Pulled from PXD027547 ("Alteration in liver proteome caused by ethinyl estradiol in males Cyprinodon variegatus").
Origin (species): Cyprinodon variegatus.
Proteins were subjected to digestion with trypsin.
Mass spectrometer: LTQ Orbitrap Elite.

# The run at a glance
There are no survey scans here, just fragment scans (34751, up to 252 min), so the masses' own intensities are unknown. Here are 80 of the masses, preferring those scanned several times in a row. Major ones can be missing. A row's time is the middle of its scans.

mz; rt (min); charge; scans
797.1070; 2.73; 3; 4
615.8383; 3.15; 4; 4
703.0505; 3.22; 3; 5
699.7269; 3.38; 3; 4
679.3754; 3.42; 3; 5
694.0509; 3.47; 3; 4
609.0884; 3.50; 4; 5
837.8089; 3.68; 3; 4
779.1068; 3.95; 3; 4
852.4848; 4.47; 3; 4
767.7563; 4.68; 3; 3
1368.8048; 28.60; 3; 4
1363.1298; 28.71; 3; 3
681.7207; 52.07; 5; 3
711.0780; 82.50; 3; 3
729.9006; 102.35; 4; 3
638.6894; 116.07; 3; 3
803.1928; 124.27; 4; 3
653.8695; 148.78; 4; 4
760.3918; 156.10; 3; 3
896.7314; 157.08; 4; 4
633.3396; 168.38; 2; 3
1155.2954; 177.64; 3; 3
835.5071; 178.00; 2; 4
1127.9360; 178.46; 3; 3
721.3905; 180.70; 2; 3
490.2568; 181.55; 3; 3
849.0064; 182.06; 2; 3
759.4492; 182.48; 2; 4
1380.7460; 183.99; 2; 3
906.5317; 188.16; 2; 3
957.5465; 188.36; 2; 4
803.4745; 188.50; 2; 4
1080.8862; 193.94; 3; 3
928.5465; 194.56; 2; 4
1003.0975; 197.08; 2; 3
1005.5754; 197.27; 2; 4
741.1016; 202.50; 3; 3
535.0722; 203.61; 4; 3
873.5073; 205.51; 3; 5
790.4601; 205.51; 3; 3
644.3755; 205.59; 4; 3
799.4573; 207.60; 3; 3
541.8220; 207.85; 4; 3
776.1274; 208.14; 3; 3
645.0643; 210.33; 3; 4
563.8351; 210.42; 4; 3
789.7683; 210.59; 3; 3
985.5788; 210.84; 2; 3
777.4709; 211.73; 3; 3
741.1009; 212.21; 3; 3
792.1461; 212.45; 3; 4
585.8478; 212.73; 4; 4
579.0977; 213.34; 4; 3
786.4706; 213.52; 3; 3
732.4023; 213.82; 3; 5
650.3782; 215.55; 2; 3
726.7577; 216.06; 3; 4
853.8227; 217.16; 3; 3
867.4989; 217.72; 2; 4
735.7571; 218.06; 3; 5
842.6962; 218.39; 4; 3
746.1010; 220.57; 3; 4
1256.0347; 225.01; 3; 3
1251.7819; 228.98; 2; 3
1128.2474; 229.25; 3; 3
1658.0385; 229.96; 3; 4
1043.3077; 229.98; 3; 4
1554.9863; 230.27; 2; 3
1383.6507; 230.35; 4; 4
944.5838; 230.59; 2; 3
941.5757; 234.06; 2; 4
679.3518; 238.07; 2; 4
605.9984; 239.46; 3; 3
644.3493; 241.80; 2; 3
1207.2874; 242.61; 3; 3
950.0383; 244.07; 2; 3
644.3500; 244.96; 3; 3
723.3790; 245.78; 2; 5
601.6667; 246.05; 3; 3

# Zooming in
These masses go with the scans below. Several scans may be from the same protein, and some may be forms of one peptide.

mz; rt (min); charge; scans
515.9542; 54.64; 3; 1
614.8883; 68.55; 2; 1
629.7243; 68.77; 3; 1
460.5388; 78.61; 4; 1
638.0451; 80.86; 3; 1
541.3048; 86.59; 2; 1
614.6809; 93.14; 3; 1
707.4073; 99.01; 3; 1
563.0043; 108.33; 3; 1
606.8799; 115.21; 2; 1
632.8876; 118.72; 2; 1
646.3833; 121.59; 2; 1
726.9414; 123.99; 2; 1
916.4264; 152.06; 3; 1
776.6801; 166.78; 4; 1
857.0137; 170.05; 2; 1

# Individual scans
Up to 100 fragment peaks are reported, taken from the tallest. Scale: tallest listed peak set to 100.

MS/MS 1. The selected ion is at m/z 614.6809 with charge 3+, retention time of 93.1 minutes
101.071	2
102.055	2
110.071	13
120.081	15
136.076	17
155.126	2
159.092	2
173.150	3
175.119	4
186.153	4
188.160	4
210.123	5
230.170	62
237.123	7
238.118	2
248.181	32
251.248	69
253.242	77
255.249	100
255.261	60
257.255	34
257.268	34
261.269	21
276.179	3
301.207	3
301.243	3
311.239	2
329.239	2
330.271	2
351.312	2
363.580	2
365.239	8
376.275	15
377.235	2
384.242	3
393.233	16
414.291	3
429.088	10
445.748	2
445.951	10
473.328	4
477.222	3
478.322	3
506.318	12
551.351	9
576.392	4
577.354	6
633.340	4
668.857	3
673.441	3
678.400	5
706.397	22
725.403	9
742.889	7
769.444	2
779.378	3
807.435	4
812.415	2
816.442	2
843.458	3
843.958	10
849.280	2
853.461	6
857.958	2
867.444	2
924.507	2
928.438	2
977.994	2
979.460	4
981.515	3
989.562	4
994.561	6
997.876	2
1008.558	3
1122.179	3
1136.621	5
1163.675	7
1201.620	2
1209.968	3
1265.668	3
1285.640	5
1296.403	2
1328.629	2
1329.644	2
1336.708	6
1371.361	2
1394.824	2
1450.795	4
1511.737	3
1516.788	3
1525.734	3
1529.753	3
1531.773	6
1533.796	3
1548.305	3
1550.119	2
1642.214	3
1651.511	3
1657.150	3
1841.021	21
Proposed sequence: [TMT6plex]-YLAEFATGNNRK[TMT6plex]
Conf.: 99%
Identified fragments: immonium E 102.055, immonium F 120.081, immonium Y 136.076, cleaved tag 230.170, a1 365.239, y1 376.275, b1 393.233, a2 478.322, b2 506.318, b3 577.354, y9^2 633.340, y10^2 668.857, a4 678.400, b4 706.397, y11^2 725.403, b5 853.461, b6 924.507, y7 989.562, y8 1136.621, y9 1265.668, y10 1336.708

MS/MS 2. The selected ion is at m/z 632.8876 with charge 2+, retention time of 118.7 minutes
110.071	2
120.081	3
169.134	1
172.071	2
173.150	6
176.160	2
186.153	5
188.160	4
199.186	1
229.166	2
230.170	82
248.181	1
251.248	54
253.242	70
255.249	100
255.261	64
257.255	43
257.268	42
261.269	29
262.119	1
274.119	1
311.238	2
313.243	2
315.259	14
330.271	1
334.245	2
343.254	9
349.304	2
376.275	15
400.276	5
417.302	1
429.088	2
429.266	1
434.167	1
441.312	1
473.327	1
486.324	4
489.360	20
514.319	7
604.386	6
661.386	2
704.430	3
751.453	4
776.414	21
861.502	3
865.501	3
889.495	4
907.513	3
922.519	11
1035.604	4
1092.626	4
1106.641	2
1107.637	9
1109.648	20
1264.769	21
Proposed sequence: [TMT6plex]-IGNFDLK[TMT6plex]
Conf.: 99%
Identified fragments: immonium F 120.081, cleaved tag 230.170, a1 315.259, b1 343.254, y1 376.275, b2 400.276, a3 486.324, y2 489.360, b3 514.319, y3 604.386, b4 661.386, y4 751.453, b5 776.414, a6 861.502, y5 865.501, b6 889.495, y6 922.519, precursor 1264.769

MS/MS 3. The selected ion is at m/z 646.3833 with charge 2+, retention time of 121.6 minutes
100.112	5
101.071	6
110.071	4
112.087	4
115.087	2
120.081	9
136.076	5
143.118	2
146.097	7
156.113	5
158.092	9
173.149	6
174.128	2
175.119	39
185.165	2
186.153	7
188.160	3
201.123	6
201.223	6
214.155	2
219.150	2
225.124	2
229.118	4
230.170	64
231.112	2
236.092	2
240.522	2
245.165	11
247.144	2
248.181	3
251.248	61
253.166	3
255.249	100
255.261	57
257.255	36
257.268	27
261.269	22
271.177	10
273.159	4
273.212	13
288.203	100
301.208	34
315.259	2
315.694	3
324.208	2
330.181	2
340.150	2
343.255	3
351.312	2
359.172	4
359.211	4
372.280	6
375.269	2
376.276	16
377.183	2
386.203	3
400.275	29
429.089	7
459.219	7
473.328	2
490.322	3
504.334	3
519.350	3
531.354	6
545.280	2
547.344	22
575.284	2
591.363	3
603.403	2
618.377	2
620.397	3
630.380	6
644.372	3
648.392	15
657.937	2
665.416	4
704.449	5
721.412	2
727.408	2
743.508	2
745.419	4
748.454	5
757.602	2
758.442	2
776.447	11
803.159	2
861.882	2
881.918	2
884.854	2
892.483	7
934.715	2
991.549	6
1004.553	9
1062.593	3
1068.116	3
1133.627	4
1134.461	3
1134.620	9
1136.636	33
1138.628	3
Proposed sequence: [TMT6plex]-AVFTQIDLR
Conf.: 99%
Identified fragments: immonium Q 101.071, immonium R-NH3 112.087, immonium F 120.081, y1-NH3 158.092, y1 175.119, cleaved tag 230.170, y2-NH3 271.177, a1 273.212, y2 288.203, b1 301.208, int FTQ-H2O 359.172, a2 372.280, int FTQ 377.183, y3-NH3 386.203, b2 400.275, a3 519.350, b3 547.344, a4 620.397, b4-H2O 630.380, y5 644.372, b4 648.392, y6-H2O 727.408, y6 745.419, a5 748.454, b5-H2O 758.442, b5 776.447, y7 892.483, y8 991.549, b7 1004.553

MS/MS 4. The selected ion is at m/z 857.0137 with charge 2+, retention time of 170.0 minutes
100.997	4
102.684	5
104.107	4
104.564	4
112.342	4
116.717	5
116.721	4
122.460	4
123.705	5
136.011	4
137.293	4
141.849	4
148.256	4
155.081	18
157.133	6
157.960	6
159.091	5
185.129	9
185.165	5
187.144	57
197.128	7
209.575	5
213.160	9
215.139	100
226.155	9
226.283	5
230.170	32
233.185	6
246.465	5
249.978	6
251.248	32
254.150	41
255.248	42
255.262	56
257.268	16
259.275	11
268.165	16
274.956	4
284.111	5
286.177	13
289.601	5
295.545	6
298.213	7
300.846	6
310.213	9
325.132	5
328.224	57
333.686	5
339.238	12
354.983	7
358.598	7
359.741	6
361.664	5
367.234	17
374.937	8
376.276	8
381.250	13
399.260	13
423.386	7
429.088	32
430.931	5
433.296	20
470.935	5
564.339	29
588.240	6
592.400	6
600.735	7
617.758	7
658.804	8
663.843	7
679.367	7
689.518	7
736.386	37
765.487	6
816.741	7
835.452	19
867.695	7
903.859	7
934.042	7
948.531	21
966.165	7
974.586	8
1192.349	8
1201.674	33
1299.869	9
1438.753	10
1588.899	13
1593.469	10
Proposed sequence: TLLALPGVLVGDMGK[TMT6plex]
Conf.: 99%
Identified fragments: a2 187.144, b2-H2O 197.128, b2 215.139, cleaved tag 230.170, int PGV 254.150, int LPG 268.165, int LLA 298.213, b3-H2O 310.213, b3 328.224, int LPGV 367.234, y1 376.276, b4-H2O 381.250, b4 399.260, y2 433.296, y3 564.339, y4 679.367, y5 736.386, b8 765.487, y6 835.452, y7 948.531, y10 1201.674

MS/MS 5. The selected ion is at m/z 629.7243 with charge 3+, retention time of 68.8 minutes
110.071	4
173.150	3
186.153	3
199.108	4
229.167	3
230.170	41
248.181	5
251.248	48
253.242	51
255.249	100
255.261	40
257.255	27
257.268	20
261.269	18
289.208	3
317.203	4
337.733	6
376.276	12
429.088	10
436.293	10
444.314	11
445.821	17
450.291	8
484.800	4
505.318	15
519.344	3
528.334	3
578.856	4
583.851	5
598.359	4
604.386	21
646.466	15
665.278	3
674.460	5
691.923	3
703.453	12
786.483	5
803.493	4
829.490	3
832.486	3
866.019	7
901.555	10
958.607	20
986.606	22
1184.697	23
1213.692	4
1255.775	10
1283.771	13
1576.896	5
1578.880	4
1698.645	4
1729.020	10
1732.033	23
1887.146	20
Proposed sequence: [TMT6plex]-SK[TMT6plex]PQSPTVVEK[TMT6plex]
Conf.: 99%
Identified fragments: cleaved tag 230.170, a1 289.208, b1 317.203, b2^2 337.733, y1 376.276, b4^2 450.291, b5-H2O^2 484.800, y2 505.318, b7-H2O^2 583.851, y3 604.386, a2 646.466, b2 674.460, b9^2 691.923, y4 703.453, y6 901.555, a5 958.607, b5 986.606, b7 1184.697, y9 1213.692, a8 1255.775, b8 1283.771, precursor 1887.146

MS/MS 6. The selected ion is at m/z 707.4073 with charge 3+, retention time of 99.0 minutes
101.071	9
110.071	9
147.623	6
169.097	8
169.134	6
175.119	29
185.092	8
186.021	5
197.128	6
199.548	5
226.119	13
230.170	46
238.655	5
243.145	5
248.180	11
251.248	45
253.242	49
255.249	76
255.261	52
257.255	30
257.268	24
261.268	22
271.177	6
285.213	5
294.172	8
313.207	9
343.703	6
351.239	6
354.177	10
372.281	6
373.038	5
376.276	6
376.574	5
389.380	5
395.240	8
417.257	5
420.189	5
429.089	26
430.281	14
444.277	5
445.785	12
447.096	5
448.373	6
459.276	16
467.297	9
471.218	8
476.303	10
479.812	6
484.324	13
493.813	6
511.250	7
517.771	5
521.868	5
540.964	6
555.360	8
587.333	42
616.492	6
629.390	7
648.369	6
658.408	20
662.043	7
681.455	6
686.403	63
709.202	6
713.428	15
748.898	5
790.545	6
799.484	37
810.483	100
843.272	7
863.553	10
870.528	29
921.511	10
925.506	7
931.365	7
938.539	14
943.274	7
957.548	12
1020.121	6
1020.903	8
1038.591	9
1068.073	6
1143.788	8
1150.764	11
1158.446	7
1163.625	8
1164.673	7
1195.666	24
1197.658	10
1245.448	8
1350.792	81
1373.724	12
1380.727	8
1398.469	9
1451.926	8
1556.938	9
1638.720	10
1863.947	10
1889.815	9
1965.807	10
Proposed sequence: [TMT6plex]-TQQVLASPQQPASAPVLR
Conf.: 99%
Identified fragments: immonium Q 101.071, y1 175.119, cleaved tag 230.170, y2-NH3 271.177, int PQQ 354.177, b2 459.276, y4-NH3 467.297, y4 484.324, y5 555.360, b3 587.333, a4 658.408, b4 686.403, y7 713.428, b5 799.484, y8 810.483, b6 870.528, y9-NH3 921.511, y9 938.539, b7 957.548

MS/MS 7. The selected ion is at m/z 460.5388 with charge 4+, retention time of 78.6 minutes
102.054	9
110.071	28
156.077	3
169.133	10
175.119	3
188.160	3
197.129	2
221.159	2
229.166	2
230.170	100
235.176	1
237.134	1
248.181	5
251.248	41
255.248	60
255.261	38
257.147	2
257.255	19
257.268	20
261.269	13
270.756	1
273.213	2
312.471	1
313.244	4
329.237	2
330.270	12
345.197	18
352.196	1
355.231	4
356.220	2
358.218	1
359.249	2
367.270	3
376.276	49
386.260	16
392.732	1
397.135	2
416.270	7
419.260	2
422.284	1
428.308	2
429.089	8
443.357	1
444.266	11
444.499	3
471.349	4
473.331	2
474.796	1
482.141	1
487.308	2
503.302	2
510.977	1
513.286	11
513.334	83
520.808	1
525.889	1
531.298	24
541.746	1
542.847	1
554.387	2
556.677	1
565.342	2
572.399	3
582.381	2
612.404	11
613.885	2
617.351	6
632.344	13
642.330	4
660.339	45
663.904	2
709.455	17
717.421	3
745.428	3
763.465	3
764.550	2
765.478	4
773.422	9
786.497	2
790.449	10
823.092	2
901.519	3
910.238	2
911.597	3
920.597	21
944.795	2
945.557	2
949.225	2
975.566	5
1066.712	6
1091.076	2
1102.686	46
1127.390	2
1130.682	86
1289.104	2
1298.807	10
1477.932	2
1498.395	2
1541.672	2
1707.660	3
Proposed sequence: [TMT6plex]-DVSELK[TMT6plex]PVHK[TMT6plex]
Conf.: 99%
Identified fragments: immonium E 102.054, immonium H 110.071, int PV-CO 169.133, int PV 197.129, cleaved tag 230.170, int VH 237.134, b1 345.197, y4^2 355.231, y1-NH3 359.249, y1 376.276, a2 416.270, int LK[TMT6plex]-CO 443.357, b2 444.266, int LK[TMT6plex] 471.349, a3 503.302, b3-H2O 513.286, y2 513.334, b3 531.298, int K[TMT6plex]PV 554.387, y3 612.404, a4 632.344, b4-H2O 642.330, b4 660.339, b8^2 663.904, y4 709.455, a5 745.428, b5 773.422, y5 1066.712, a6 1102.686, b6 1130.682

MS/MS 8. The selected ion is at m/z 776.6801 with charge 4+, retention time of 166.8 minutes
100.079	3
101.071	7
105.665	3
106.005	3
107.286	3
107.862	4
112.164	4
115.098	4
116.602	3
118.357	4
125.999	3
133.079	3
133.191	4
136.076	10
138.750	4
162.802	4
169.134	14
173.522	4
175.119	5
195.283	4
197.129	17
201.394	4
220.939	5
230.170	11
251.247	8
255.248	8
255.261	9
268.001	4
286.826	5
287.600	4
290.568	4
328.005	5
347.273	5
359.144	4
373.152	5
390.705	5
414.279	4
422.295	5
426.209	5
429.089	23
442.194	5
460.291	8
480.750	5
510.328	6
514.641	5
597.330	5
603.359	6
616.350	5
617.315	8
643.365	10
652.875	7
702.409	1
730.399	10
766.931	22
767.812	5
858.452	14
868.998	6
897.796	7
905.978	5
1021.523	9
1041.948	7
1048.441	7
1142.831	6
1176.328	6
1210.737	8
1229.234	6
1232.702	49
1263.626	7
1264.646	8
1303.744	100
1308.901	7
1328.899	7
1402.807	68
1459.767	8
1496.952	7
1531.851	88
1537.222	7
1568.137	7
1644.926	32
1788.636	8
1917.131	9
Proposed sequence: [TMT6plex]-K[TMT6plex]QFGPSEAVELPVLEYQLQQWR
Conf.: 99%
Identified fragments: immonium Q 101.071, immonium Y 136.076, int PV-CO 169.134, y1 175.119, int PV 197.129, cleaved tag 230.170, b4^2 460.291, y4 617.315, b8-H2O^2 643.365, y5 730.399, y6 858.452, y7 1021.523, b7 1232.702, b8 1303.744, b9 1402.807, y11 1459.767, b10 1531.851, b11 1644.926

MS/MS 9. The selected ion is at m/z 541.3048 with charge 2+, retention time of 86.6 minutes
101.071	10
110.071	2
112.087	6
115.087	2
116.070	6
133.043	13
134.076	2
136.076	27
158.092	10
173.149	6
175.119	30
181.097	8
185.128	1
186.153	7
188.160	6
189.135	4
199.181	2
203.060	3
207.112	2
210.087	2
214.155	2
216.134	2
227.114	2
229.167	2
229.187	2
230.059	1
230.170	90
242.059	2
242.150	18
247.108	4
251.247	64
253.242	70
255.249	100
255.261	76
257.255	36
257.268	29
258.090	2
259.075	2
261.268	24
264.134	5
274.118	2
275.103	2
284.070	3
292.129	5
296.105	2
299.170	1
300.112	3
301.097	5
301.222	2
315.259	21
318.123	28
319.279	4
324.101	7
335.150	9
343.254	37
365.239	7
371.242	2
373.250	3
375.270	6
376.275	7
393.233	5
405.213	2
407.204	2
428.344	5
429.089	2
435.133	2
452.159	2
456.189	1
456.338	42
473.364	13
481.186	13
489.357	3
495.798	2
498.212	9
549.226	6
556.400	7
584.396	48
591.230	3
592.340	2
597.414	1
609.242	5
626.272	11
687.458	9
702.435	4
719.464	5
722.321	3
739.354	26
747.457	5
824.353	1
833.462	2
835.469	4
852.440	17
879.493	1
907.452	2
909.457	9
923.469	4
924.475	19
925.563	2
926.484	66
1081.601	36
Proposed sequence: [TMT6plex]-LIAGYC[Carbamidomethyl]R
Conf.: 95%
Identified fragments: immonium R-NH3 112.087, immonium C(cam) 133.043, immonium Y 136.076, y1-NH3 158.092, y1 175.119, cleaved tag 230.170, int IAG 242.150, int AGY 292.129, a1 315.259, y2-NH3 318.123, y2 335.150, b1 343.254, int IAGY 405.213, a2 428.344, int AGYC[Carbamidomethyl] 452.159, b2 456.338, y3-NH3 481.186, y3 498.212, a4 556.400, b4 584.396, y5-NH3 609.242, y5 626.272, a5 719.464, y6-NH3 722.321, y6 739.354, b5 747.457, precursor 1081.601

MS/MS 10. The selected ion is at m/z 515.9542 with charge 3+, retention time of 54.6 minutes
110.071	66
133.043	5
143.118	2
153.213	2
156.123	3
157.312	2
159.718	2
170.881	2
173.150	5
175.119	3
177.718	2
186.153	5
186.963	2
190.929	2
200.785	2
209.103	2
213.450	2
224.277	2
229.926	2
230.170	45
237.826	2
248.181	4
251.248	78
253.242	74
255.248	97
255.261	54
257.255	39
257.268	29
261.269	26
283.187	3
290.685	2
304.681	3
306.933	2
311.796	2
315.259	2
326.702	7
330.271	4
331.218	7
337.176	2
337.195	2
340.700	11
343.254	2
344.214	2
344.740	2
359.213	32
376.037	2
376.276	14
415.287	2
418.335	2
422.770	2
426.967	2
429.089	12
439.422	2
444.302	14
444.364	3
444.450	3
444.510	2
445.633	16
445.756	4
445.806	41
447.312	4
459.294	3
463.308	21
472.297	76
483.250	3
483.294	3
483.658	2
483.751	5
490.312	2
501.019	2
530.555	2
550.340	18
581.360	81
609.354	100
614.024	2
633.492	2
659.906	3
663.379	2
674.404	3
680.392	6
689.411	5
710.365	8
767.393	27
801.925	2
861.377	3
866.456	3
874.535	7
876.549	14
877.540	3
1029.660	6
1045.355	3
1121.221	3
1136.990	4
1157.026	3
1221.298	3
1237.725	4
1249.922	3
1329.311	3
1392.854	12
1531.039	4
Proposed sequence: [TMT6plex]-EIHAVGC[Carbamidomethyl]SSK[TMT6plex]
Conf.: 99%
Identified fragments: immonium H 110.071, immonium C(cam) 133.043, cleaved tag 230.170, a1 331.218, b4^2 340.700, b1 359.213, y1 376.276, a2 444.302, y2 463.308, b2 472.297, y3 550.340, a3 581.360, b3 609.354, b4 680.392, y4 710.365, y5 767.393, y6 866.456

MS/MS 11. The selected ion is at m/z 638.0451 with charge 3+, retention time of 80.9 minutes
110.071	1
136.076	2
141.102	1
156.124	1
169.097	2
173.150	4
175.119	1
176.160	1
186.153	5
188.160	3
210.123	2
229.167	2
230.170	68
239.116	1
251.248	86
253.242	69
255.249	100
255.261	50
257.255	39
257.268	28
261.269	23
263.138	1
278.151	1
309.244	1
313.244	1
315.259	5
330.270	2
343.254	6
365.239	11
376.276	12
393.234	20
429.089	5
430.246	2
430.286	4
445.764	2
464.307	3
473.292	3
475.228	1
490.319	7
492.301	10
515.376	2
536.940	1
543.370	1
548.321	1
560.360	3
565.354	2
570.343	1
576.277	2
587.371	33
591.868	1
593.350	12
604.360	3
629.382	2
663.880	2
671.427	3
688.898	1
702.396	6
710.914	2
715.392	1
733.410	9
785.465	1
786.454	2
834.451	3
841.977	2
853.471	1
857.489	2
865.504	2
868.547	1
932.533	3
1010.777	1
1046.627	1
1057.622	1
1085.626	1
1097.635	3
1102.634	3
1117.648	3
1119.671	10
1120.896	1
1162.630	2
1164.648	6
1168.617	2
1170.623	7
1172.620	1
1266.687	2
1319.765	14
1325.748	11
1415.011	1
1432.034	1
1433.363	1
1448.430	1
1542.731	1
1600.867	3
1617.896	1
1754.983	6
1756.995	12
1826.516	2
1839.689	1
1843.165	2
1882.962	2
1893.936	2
Proposed sequence: [TMT6plex]-YVTPYK[TMT6plex]DPNK[TMT6plex]
Conf.: 99%
Identified fragments: immonium Y 136.076, cleaved tag 230.170, a1 365.239, y1 376.276, b1 393.234, a2 464.307, y2-NH3 473.292, y2 490.319, b2 492.301, a3 565.354, y3-NH3 570.343, y3 587.371, b3 593.350, y4 702.396, y8^2 710.914, b5 853.471, y7 1319.765, b7 1325.748

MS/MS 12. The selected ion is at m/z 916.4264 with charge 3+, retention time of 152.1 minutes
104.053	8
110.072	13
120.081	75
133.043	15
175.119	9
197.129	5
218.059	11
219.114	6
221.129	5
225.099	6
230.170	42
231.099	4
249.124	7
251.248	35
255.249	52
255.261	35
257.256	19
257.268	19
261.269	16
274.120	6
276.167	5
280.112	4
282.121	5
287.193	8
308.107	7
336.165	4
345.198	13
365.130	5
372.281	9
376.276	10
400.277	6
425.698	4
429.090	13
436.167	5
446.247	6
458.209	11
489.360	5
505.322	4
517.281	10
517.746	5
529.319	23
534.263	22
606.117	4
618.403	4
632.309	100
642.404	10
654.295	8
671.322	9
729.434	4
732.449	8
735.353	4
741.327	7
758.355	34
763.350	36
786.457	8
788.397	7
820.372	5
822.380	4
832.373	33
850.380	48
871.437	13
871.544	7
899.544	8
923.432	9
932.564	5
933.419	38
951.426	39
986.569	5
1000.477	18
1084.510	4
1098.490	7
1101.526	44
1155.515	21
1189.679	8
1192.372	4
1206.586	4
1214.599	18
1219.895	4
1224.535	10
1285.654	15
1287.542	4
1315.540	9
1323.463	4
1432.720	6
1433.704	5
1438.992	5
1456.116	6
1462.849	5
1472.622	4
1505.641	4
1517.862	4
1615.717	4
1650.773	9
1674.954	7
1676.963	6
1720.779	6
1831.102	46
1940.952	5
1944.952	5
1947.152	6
Proposed sequence: [TMT6plex]-DTADMSTFGC[Carbamidomethyl]FALTELSHGSNTR
Conf.: 99%
Identified fragments: immonium M 104.053, immonium H 110.072, immonium F 120.081, immonium C(cam) 133.043, y1 175.119, int GC[Carbamidomethyl] 218.059, int FA 219.114, int TF-CO 221.129, int SH 225.099, cleaved tag 230.170, int TE 231.099, int TF 249.124, y2 276.167, int C[Carbamidomethyl]F-CO 280.112, int SHG 282.121, int C[Carbamidomethyl]F 308.107, y6^2 336.165, b1 345.198, int FGC[Carbamidomethyl] 365.130, int GC[Carbamidomethyl]FA 436.167, b2 446.247, b3 517.281, y5 534.263, b4 632.309, y6-NH3 654.295, y6 671.322, a5 735.353, y7-NH3 741.327, y7 758.355, b5 763.350, b6-H2O 832.373, b6 850.380, y8 871.437, a7 923.432, b7-H2O 933.419, b7 951.426, y9 1000.477, y10-NH3 1084.510, b8 1098.490, y10 1101.526, b9 1155.515, y11 1214.599, y12 1285.654, b10 1315.540, y13 1432.720

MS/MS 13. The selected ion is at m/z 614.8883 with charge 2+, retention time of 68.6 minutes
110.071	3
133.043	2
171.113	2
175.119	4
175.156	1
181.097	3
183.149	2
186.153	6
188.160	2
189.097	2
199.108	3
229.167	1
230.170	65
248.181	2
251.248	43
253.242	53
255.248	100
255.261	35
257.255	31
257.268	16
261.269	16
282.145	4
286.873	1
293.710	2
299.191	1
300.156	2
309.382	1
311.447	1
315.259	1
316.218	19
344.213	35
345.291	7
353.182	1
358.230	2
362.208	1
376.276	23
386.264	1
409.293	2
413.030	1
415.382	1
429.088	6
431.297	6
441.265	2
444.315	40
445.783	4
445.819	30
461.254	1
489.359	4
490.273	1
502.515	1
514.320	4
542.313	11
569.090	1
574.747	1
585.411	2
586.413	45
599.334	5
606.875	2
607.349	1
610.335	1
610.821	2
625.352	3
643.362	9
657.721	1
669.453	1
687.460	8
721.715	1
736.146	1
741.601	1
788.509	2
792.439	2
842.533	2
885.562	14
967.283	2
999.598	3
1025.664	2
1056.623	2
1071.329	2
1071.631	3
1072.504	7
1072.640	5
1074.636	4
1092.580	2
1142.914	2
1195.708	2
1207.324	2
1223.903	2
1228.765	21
Proposed sequence: [TMT6plex]-NPTTPIK[TMT6plex]
Conf.: 99%
Identified fragments: cleaved tag 230.170, int PTT-H2O 282.145, int PTT 300.156, a1 316.218, b1 344.213, y1 376.276, b2 441.265, y2 489.359, a3 514.320, b3 542.313, y3 586.413, b4-H2O 625.352, b4 643.362, y4-H2O 669.453, y4 687.460, y5 788.509, y6 885.562, precursor 1228.765

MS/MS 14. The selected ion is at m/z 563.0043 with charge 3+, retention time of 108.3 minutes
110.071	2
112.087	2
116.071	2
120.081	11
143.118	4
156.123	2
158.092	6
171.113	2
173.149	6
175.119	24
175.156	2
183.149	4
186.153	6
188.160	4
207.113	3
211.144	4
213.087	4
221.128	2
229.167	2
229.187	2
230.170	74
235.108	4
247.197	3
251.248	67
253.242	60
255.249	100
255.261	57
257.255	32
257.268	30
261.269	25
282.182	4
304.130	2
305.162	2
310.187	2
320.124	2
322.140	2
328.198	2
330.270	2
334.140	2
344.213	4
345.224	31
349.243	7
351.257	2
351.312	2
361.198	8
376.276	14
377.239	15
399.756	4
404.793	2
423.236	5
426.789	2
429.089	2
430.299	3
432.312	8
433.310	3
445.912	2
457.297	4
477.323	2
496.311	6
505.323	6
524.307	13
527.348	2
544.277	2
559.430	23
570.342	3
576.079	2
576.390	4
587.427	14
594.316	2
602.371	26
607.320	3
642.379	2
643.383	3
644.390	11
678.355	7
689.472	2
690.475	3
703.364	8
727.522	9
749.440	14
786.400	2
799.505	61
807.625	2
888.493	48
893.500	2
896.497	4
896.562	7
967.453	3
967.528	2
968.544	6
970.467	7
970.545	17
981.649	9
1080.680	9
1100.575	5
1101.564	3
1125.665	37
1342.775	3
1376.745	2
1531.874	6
Proposed sequence: [TMT6plex]-K[TMT6plex]PDPLAFDGIR
Conf.: 99%
Identified fragments: immonium R-NH3 112.087, immonium F 120.081, y1-NH3 158.092, y1 175.119, cleaved tag 230.170, int PLA 282.182, int FDG 320.124, y3-NH3 328.198, int AFD 334.140, y3 345.224, b5^2 505.323, int PLAFD 544.277, a1 559.430, b1 587.427, y5 607.320, y6 678.355, b3 799.505, y8 888.493, b4 896.562, b6 1080.680, y10 1100.575, b8 1342.775

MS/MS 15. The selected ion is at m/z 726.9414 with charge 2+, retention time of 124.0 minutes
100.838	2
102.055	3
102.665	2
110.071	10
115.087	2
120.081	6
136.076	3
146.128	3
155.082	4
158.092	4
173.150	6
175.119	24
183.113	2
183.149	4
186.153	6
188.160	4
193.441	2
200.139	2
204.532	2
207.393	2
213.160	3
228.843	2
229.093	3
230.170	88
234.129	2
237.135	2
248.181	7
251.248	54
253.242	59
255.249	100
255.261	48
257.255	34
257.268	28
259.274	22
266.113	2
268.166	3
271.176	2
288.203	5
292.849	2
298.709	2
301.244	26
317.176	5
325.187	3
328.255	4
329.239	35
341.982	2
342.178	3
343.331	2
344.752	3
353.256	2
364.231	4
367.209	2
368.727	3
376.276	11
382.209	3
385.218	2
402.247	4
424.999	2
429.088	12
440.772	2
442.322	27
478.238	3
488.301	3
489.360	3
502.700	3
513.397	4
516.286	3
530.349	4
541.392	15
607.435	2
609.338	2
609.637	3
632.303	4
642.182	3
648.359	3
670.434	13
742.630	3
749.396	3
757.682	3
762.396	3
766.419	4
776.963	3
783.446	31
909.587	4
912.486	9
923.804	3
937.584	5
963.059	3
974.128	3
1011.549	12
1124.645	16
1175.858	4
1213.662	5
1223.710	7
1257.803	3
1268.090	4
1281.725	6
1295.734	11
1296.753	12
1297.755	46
Proposed sequence: [TMT6plex]-VLVEGPLNNLR
Conf.: 99%
Identified fragments: immonium E 102.055, y1-NH3 158.092, y1 175.119, cleaved tag 230.170, int GPL 268.166, y2-NH3 271.176, y2 288.203, a1 301.244, int PLN 325.187, b1 329.239, int LNN 342.178, int GPLN 382.209, y3-NH3 385.218, y3 402.247, b2 442.322, a3 513.397, y4 516.286, b3 541.392, b4 670.434, y7-NH3 766.419, y7 783.446, y8 912.486, b7 937.584, y9 1011.549, y10 1124.645

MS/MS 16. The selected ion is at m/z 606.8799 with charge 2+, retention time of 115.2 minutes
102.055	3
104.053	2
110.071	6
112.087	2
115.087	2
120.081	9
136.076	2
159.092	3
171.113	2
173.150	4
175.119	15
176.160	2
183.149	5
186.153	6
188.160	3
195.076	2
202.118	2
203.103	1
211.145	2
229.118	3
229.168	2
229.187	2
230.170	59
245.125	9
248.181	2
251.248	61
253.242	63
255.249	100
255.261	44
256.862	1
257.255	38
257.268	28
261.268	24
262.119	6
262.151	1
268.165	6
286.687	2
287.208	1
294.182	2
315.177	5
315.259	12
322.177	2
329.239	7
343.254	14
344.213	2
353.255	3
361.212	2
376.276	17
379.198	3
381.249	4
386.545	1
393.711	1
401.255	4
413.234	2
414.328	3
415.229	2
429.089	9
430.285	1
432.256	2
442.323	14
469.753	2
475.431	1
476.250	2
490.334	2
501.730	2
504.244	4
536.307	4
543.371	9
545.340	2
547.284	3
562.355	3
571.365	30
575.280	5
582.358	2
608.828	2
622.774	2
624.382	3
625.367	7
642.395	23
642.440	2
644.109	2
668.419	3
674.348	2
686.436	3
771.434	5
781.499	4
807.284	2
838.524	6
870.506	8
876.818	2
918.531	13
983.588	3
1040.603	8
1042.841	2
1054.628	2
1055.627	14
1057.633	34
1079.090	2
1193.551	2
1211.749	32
Proposed sequence: [TMT6plex]-LVEPLGLSR
Conf.: 99%
Identified fragments: immonium E 102.055, immonium R-NH3 112.087, y1 175.119, cleaved tag 230.170, y2-NH3 245.125, y2 262.151, a1 315.259, b1 343.254, a2 414.328, y4-NH3 415.229, y4 432.256, b2 442.323, a3 543.371, y5 545.340, b3 571.365, y6-H2O 624.382, y6-NH3 625.367, y6 642.395, b4 668.419, y7 771.434, b5 781.499, b6 838.524, y8 870.506

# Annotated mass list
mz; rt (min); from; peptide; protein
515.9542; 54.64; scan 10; [TMT6plex]-EIHAVGC[Carbamidomethyl]SSK[TMT6plex]; Acyl-coenzyme A oxidase (A0A3Q2GIA7)
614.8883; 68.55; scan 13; [TMT6plex]-NPTTPIK[TMT6plex]; Plectin b (A0A3Q2CZF4)
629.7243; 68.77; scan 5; [TMT6plex]-SK[TMT6plex]PQSPTVVEK[TMT6plex]; Plectin b (A0A3Q2CZF4)
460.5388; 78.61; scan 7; [TMT6plex]-DVSELK[TMT6plex]PVHK[TMT6plex]; Plectin b (A0A3Q2CZF4)
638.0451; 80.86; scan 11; [TMT6plex]-YVTPYK[TMT6plex]DPNK[TMT6plex]; Acyl-coenzyme A oxidase (A0A3Q2GIA7)
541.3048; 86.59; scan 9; [TMT6plex]-LIAGYC[Carbamidomethyl]R; FERM and PDZ domain-containing protein 1-like (A0A3Q2G864)
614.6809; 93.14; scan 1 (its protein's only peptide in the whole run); [TMT6plex]-YLAEFATGNNRK[TMT6plex]; 14-3-3 protein epsilon (A0A3Q2CZL3) (rests on one peptide)
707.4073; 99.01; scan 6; [TMT6plex]-TQQVLASPQQPASAPVLR; Plectin b (A0A3Q2CZF4)
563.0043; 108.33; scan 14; [TMT6plex]-K[TMT6plex]PDPLAFDGIR; Plectin b (A0A3Q2CZF4)
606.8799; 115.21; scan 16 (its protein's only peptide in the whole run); [TMT6plex]-LVEPLGLSR; Monocarboxylate transporter 10 (A0A3Q2CVV7) (rests on one peptide)
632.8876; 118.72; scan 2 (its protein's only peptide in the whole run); [TMT6plex]-IGNFDLK[TMT6plex]; Delta(14)-sterol reductase TM7SF2 (A0A3Q2DA06) (rests on one peptide)
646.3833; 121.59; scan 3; [TMT6plex]-AVFTQIDLR; Plectin b (A0A3Q2CZF4)
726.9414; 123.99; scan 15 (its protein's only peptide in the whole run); [TMT6plex]-VLVEGPLNNLR; UPF1 (rests on one peptide)
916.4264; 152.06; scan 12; [TMT6plex]-DTADMSTFGC[Carbamidomethyl]FALTELSHGSNTR; Acyl-coenzyme A oxidase (A0A3Q2GIA7)
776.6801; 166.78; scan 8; [TMT6plex]-K[TMT6plex]QFGPSEAVELPVLEYQLQQWR; Acyl-coenzyme A oxidase (A0A3Q2GIA7)
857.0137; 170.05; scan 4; TLLALPGVLVGDMGK[TMT6plex]; Acyl-coenzyme A oxidase (A0A3Q2GIA7)

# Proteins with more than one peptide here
- Scans 3, 5, 6, 7, 13 and 14: 6 peptides of Plectin b (A0A3Q2CZF4). These scans cover residues 2078-2084, 2327-2344, 2470-2478, 3915-3925, 4282-4291 and 4817-4827 of its 5802 residues.
- Scans 4, 8, 10, 11 and 12: 5 peptides of Acyl-coenzyme A oxidase (A0A3Q2GIA7). These scans cover residues 108-130, 197-211, 248-257, 296-317 and 361-370 of its 643 residues.